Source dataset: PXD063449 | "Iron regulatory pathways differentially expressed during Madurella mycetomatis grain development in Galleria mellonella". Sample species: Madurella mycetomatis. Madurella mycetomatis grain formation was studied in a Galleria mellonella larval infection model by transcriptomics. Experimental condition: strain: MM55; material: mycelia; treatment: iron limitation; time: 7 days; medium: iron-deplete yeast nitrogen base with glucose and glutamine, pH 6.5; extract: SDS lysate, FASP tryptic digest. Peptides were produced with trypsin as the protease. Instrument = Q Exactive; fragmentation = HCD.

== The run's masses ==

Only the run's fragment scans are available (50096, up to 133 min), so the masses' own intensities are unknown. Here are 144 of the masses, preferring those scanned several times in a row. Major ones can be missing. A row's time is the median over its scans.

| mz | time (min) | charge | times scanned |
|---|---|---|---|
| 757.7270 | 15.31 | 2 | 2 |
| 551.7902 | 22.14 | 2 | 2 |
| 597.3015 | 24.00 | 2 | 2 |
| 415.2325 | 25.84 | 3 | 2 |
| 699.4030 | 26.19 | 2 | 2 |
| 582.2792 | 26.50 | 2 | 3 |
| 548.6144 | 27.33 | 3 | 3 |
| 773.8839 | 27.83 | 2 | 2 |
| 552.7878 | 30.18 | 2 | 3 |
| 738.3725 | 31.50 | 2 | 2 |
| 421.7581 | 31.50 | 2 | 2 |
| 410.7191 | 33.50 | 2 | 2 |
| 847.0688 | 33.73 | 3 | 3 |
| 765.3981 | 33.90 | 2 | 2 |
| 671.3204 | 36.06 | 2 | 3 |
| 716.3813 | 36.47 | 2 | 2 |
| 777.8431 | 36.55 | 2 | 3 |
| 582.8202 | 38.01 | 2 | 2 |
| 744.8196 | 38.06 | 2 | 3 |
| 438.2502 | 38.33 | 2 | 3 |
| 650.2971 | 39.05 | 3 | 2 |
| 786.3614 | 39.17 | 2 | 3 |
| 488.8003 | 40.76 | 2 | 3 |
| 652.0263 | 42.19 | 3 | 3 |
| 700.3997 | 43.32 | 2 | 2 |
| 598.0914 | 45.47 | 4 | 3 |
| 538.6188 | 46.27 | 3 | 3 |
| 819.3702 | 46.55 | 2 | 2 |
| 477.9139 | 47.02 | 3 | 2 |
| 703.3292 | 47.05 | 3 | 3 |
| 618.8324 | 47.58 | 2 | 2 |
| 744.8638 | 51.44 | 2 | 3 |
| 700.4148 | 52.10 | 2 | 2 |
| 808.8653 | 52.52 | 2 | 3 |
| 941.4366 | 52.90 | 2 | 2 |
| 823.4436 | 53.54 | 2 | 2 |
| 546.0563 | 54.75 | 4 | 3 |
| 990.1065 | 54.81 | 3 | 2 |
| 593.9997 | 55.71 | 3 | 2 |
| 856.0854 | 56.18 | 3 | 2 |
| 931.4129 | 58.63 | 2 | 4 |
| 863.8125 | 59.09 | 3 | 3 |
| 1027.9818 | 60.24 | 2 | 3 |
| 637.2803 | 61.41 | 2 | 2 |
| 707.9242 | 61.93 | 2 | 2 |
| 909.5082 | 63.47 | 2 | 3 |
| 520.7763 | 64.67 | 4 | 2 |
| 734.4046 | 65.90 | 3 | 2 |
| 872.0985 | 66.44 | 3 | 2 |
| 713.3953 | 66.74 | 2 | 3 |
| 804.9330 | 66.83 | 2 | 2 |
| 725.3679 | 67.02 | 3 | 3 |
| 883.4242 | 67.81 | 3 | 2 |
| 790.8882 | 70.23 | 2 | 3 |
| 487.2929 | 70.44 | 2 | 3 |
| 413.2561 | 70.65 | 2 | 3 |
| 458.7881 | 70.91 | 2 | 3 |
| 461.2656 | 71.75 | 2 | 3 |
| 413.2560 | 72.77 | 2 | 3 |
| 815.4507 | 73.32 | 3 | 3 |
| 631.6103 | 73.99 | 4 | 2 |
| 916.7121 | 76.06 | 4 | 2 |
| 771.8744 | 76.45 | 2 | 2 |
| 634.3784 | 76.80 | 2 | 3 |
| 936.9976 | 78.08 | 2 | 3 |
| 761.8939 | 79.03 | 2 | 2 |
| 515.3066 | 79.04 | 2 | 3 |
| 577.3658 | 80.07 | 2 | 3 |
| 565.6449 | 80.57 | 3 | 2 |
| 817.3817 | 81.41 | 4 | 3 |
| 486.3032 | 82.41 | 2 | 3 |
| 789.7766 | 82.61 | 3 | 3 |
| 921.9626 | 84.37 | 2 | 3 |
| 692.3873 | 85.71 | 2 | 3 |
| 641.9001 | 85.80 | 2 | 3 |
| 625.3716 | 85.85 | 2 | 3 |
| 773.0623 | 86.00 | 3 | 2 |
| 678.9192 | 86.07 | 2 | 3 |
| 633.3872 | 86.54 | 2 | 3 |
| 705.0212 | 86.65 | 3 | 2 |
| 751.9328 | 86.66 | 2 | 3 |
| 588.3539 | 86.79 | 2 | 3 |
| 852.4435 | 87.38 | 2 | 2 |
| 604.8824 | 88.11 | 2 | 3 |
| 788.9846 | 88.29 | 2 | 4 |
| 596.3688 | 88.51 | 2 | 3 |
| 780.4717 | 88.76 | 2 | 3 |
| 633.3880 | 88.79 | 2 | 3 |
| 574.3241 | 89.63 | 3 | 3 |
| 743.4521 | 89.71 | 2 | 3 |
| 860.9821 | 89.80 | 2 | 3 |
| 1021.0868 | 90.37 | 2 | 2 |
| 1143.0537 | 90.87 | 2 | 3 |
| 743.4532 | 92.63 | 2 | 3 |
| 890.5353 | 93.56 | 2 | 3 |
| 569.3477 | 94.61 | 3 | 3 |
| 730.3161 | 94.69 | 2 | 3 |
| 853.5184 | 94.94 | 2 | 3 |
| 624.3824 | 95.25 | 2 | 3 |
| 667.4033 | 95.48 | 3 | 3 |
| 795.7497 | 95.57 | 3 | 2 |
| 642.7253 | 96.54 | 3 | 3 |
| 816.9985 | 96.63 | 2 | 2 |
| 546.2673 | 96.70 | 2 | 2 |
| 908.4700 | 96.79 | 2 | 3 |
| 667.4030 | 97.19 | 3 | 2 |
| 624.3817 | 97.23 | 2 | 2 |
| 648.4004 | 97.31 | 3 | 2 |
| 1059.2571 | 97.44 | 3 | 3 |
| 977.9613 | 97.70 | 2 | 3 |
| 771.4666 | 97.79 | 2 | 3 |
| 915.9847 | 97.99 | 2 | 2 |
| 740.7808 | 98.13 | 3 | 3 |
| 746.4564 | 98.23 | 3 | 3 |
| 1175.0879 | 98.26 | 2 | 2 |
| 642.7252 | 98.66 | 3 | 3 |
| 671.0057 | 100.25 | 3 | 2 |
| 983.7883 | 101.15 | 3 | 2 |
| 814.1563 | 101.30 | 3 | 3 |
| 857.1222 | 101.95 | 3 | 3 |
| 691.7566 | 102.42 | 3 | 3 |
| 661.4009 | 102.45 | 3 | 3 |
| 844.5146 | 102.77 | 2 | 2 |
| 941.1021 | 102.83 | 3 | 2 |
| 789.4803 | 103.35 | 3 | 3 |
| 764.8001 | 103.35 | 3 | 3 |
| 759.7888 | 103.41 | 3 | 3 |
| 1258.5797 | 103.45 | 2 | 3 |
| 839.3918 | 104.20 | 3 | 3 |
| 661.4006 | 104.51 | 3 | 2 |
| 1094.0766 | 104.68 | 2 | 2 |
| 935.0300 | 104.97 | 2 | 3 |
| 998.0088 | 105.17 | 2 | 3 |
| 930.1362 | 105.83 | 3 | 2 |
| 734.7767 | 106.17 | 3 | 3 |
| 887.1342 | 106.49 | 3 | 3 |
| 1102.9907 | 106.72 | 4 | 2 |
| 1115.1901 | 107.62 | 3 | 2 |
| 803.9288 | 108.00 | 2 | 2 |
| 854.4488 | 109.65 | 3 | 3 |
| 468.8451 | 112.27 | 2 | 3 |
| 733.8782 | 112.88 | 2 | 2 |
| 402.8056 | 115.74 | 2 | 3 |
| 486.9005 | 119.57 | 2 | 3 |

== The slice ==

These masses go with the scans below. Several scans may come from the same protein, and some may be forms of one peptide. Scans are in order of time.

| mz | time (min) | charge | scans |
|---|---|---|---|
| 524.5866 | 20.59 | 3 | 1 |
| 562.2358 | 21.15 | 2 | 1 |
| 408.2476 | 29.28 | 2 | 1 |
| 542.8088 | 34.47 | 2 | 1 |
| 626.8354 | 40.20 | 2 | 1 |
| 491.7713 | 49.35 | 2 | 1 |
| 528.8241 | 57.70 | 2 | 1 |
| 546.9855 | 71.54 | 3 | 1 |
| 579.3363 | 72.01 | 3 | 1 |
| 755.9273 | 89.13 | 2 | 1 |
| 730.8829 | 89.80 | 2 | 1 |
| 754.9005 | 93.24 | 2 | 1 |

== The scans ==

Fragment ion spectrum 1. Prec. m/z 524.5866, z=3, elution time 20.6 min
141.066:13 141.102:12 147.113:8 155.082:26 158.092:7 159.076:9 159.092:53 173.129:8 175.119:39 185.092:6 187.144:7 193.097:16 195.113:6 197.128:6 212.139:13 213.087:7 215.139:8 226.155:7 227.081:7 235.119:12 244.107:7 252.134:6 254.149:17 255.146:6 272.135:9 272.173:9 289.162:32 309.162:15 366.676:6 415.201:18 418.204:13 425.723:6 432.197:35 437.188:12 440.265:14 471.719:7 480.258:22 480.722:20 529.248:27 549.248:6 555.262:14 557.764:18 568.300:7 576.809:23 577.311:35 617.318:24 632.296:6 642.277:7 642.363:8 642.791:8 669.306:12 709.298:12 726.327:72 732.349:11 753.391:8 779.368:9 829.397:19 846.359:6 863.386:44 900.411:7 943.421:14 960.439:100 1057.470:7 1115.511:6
What it could be:
1. GTIWGPPHGNHENR (99%)
From: Ubiquitin-conjugating enzyme variant MMS2 (MMYC01_202510, A0A175WDA5)
Peak annotations: 141.066 [b2-18]; 155.082 [int(GP)]; 158.092 [y1-17]; 159.076 [b2]; 159.092 [imm W]; 175.119 [y1]; 187.144 [int(TI-28)]; 195.113 [int(PP)]; 197.128 [int(TI-18)]; 215.139 [int(TI)]; 235.119 [int(PH)]; 244.107 [int(WG)]; 252.134 [int(GPP)]; 254.149 [b3-18]; 272.135 [y2-17]; 289.162 [y2]; 418.204 [y3]; 432.197 [y7^2]; 471.719 [y8-18^2]; 480.722 [y8^2]; 529.248 [y9^2]; 549.248 [y10-17^2]; 555.262 [y4]; 557.764 [y10^2]; 669.306 [y5]; 709.298 [y6-17]; 726.327 [y6]; 846.359 [y7-17]; 863.386 [y7]; 943.421 [y8-17]; 960.439 [y8]

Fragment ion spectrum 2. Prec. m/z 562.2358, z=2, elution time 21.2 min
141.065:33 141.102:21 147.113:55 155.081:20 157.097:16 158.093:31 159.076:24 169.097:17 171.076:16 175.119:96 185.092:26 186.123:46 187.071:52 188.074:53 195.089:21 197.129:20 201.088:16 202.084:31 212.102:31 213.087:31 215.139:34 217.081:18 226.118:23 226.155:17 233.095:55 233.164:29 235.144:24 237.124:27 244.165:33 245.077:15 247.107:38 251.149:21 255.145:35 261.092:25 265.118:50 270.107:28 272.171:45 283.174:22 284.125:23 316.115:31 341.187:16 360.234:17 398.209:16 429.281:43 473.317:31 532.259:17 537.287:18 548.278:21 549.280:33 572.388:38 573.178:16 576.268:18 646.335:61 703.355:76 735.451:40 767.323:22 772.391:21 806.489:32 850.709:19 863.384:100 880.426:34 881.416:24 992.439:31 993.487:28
What it could be:
1. MEC(+57.02)GPNYPR (99%)
From: Ubiquitin-conjugating enzyme variant MMS2 (MMYC01_202510, A0A175WDA5)
Peak annotations: 158.093 [y1-17]; 175.119 [y1]; 233.095 [a2]; 255.145 [y2-17]; 261.092 [b2]; 272.171 [y2]; 532.259 [y4-17]; 549.280 [y4]; 646.335 [y5]; 703.355 [y6]; 863.384 [y7]; 992.439 [y8]

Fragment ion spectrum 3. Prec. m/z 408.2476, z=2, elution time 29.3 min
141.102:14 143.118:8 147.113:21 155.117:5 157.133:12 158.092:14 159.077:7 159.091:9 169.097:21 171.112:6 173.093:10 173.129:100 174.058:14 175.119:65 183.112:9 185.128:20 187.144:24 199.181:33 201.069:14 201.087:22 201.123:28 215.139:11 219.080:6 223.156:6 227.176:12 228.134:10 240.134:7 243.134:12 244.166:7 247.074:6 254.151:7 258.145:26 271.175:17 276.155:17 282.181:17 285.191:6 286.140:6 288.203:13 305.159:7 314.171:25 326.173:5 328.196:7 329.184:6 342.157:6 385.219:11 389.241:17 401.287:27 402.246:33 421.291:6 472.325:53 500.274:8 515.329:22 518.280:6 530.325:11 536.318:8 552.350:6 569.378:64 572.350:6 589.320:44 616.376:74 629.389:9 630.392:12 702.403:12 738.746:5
What it could be:
1. LLAELEK (98%)
From: Ubiquitin-conjugating enzyme variant MMS2 (MMYC01_202510, A0A175WDA5)
Peak annotations: 147.113 [y1]; 199.181 [a2]; 227.176 [b2]; 258.145 [y2-18]; 276.155 [y2]; 389.241 [y3]; 500.274 [y4-18]; 518.280 [y4]; 589.320 [y5]; 702.403 [y6]

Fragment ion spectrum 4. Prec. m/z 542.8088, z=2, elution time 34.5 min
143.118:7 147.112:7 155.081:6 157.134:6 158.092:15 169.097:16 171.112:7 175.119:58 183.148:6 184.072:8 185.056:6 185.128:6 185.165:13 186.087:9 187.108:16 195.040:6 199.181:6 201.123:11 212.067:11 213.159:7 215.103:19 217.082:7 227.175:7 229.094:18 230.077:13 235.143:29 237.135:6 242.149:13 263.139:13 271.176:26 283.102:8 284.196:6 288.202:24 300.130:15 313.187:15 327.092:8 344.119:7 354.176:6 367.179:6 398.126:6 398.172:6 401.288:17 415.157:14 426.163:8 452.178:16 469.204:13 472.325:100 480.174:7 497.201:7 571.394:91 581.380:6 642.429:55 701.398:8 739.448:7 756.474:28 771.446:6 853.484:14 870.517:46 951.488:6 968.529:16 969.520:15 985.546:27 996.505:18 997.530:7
What it could be:
1. VDNNAVAILR (99%)
From: Ubiquitin-conjugating enzyme variant MMS2 (MMYC01_202510, A0A175WDA5)
Peak annotations: 143.118 [int(AV-28)]; 157.134 [int(AI-28)]; 158.092 [y1-17]; 171.112 [int(AV)]; 175.119 [y1]; 185.128 [int(AI)]; 186.087 [int(NA)]; 187.108 [a2]; 199.181 [int(IL-28)]; 215.103 [b2]; 227.175 [int(IL)]; 229.094 [int(NN)]; 230.077 [int(DN)]; 242.149 [int(AVA)]; 271.176 [y2-17]; 284.196 [int(VAI)]; 288.202 [y2]; 300.130 [int(NNA)]; 344.119 [int(DNN)]; 401.288 [y3]; 415.157 [int(DNNA)]; 426.163 [b4-17]; 472.325 [y4]; 497.201 [b5-17]; 571.394 [y5]; 642.429 [y6]; 739.448 [y7-17]; 756.474 [y7]; 853.484 [y8-17]; 870.517 [y8]; 985.546 [y9]

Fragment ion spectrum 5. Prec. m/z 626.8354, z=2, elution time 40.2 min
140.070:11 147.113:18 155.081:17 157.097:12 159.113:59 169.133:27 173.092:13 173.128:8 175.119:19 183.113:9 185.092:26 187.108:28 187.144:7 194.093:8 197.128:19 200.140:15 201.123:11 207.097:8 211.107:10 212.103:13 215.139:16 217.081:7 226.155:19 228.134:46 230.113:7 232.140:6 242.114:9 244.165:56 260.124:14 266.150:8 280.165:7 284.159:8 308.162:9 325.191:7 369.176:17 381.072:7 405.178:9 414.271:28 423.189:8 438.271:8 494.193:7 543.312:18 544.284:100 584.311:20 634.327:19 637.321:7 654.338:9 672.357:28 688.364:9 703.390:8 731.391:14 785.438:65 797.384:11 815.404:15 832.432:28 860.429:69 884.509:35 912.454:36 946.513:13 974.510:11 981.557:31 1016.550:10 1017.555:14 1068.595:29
What it could be:
1. INLPGVDPTNGR (99%)
From: Ubiquitin-conjugating enzyme variant MMS2 (MMYC01_202510, A0A175WDA5)
Peak annotations: 175.119 [y1]; 200.140 [a2]; 211.107 [b2-17]; 228.134 [b2]; 232.140 [y2]; 369.176 [int(PGVD)]; 438.271 [b4]; 544.284 [y5]; 797.384 [y8-18]; 815.404 [y8]; 912.454 [y9]

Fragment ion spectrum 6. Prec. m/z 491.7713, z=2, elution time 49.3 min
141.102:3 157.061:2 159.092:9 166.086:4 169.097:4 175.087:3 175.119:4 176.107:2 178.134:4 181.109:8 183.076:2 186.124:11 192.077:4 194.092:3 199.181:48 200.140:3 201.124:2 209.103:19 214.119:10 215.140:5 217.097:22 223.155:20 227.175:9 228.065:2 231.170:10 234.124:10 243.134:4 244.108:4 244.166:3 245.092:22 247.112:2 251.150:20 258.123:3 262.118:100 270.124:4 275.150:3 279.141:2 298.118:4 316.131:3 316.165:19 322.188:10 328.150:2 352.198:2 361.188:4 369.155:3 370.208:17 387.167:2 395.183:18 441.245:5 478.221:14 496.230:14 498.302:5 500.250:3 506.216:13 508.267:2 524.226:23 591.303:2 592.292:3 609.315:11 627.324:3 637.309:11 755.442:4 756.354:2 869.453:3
What it could be: no reliable match

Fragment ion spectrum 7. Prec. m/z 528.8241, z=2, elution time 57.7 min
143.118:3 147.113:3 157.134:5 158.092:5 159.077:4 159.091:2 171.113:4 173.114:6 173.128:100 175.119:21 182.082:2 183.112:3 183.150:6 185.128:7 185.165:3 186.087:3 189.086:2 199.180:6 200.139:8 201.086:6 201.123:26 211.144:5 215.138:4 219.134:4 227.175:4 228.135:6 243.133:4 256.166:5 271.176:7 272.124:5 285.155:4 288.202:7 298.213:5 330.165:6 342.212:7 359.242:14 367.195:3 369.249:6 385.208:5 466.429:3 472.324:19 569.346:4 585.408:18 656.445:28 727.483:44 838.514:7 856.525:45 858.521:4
What it could be:
1. SLEAALIAIR (99%)
From: Ubiquitin-conjugating enzyme variant MMS2 (MMYC01_202510, A0A175WDA5)
Peak annotations: 157.134 [int(AL-28)]; 158.092 [y1-17]; 173.128 [a2]; 175.119 [y1]; 183.112 [b2-18]; 185.128 [int(AL)]; 199.180 [int(LI-28)]; 201.086 [int(EA)]; 201.123 [b2]; 215.138 [int(LE-28)]; 227.175 [int(LI)]; 243.133 [int(LE)]; 256.166 [int(AAL)]; 271.176 [y2-17]; 272.124 [int(EAA)]; 288.202 [y2]; 298.213 [int(ALI)]; 330.165 [b3]; 342.212 [y3-17]; 359.242 [y3]; 369.249 [int(AALI)]; 385.208 [int(LEAA)]; 472.324 [y4]; 585.408 [y5]; 656.445 [y6]; 727.483 [y7]; 838.514 [y8-18]; 856.525 [y8]

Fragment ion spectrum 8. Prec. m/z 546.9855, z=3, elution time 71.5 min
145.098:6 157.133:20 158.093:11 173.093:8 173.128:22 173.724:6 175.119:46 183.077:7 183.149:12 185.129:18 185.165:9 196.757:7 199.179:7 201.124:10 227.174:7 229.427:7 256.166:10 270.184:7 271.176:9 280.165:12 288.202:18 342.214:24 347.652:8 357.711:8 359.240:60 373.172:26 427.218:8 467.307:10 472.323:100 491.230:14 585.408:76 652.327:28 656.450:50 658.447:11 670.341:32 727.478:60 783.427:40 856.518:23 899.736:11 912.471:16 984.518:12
Against scan 7, the neutral mass is about 582.30 Da heavier. Shared peaks include scan 7's y1, y2, y3, y4, y5, y6, y7 and y8. Shifted by that mass: scan 7's b2 to 783.427 (b7 here), b3 to 912.471 (b8 here).
What it could be:
1. KEDPLSLEAALIAIR (99%)
From: Ubiquitin-conjugating enzyme variant MMS2 (MMYC01_202510, A0A175WDA5)
Peak annotations: 157.133 [int(AL-28)]; 158.093 [y1-17]; 173.128 [int(LS-28)]; 175.119 [y1]; 185.129 [int(AL)]; 199.179 [int(LI-28)]; 201.124 [int(LS)]; 227.174 [int(LI)]; 256.166 [int(AAL)]; 271.176 [y2-17]; 288.202 [y2]; 342.214 [y3-17]; 359.240 [y3]; 373.172 [b3]; 472.323 [y4]; 585.408 [y5]; 652.327 [b6-18]; 656.450 [y6]; 670.341 [b6]; 727.478 [y7]; 783.427 [b7]; 856.518 [y8]; 912.471 [b8]

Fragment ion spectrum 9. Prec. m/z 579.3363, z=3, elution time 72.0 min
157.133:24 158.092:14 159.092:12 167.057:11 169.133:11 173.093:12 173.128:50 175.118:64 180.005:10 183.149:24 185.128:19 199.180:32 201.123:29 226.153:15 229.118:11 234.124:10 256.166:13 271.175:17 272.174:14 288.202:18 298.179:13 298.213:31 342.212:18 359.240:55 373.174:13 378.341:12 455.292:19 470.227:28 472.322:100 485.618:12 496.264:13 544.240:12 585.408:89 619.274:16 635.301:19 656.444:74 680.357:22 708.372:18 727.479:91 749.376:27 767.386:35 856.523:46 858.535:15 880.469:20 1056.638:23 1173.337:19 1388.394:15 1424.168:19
Relative to scan 8, this peptide measures about 97.05 Da heavier. Shared peaks include that scan's y1, y2, y3, y4, y5, y6, y7 and y8. Shifted by that mass: scan 8's b3 to 470.227 (b4 here), b6 to 767.386 (b7 here), b7 to 880.469 (b8 here).
What it could be:
1. PKEDPLSLEAALIAIR (99%)
From: Ubiquitin-conjugating enzyme variant MMS2 (MMYC01_202510, A0A175WDA5)
Peak annotations: 157.133 [int(AL-28)]; 158.092 [y1-17]; 173.128 [int(LS-28)]; 175.118 [y1]; 185.128 [int(AL)]; 201.123 [int(LS)]; 226.153 [b2]; 256.166 [int(AAL)]; 271.175 [y2-17]; 288.202 [y2]; 298.213 [int(ALI)]; 342.212 [y3-17]; 359.240 [y3]; 455.292 [y4-17]; 470.227 [b4]; 472.322 [y4]; 496.264 [b9-18^2]; 585.408 [y5]; 656.444 [y6]; 680.357 [b6]; 727.479 [y7]; 749.376 [b7-18]; 767.386 [b7]; 856.523 [y8]; 880.469 [b8]; 1056.638 [y10]

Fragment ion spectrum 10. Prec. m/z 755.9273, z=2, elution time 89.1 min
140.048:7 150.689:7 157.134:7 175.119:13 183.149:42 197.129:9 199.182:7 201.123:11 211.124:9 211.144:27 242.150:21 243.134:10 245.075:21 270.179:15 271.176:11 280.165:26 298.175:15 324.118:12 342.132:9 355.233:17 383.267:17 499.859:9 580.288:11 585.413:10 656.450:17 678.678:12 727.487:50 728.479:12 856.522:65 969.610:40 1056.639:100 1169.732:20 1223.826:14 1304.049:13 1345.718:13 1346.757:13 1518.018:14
Against scan 8, this peptide measures about 128.09 Da lighter. Recurring here: that scan's y1, y5, y6, y7 and y8. Moved by the same mass: that scan's b3 to 245.075 (b2 here).
What it could be:
1. EDPLSLEAALIAIR (99%)
From: Ubiquitin-conjugating enzyme variant MMS2 (MMYC01_202510, A0A175WDA5)
Peak annotations: 175.119 [y1]; 183.149 [int(PL-28)]; 201.123 [int(LS)]; 211.144 [int(PL)]; 243.134 [int(LE)]; 245.075 [b2]; 271.176 [y2-17]; 280.165 [int(PLS-18)]; 298.175 [int(PLS)]; 324.118 [b3-18]; 342.132 [b3]; 585.413 [y5]; 656.450 [y6]; 727.487 [y7]; 856.522 [y8]; 969.610 [y9]; 1056.639 [y10]; 1169.732 [y11]

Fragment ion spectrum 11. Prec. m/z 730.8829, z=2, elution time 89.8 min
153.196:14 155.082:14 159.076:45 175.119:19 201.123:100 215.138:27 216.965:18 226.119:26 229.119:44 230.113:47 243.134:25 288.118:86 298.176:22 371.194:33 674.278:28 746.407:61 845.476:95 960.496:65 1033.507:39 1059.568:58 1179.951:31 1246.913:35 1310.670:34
What it could be: no reliable match

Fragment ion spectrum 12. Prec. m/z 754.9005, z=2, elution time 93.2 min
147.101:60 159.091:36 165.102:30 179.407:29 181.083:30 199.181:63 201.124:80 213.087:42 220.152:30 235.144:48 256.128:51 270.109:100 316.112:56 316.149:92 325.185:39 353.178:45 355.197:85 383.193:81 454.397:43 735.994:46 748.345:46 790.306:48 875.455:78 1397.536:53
What it could be: none found

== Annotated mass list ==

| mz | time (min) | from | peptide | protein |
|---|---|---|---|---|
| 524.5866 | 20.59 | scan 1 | GTIWGPPHGNHENR | Ubiquitin-conjugating enzyme variant MMS2 (A0A175WDA5) |
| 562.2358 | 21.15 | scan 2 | MEC(+57.02)GPNYPR | Ubiquitin-conjugating enzyme variant MMS2 (A0A175WDA5) |
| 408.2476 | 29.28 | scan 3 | LLAELEK | Ubiquitin-conjugating enzyme variant MMS2 (A0A175WDA5) |
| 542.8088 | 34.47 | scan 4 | VDNNAVAILR | Ubiquitin-conjugating enzyme variant MMS2 (A0A175WDA5) |
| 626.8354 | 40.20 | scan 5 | INLPGVDPTNGR | Ubiquitin-conjugating enzyme variant MMS2 (A0A175WDA5) |
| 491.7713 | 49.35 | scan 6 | no label | - |
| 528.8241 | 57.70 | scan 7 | SLEAALIAIR | Ubiquitin-conjugating enzyme variant MMS2 (A0A175WDA5) |
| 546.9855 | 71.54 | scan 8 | KEDPLSLEAALIAIR | Ubiquitin-conjugating enzyme variant MMS2 (A0A175WDA5) |
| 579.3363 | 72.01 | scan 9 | PKEDPLSLEAALIAIR | Ubiquitin-conjugating enzyme variant MMS2 (A0A175WDA5) |
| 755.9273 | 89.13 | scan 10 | EDPLSLEAALIAIR | Ubiquitin-conjugating enzyme variant MMS2 (A0A175WDA5) |
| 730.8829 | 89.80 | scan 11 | no label | - |
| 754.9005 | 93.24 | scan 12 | no label | - |

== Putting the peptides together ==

- Scans 1, 2, 3, 4, 5, 7, 8, 9 and 10: 9 peptides of Ubiquitin-conjugating enzyme variant MMS2 (MMYC01_202510, A0A175WDA5). These scans cover residues 12-18, 45-58, 64-72, 83-104 and 119-134 of its 156 residues.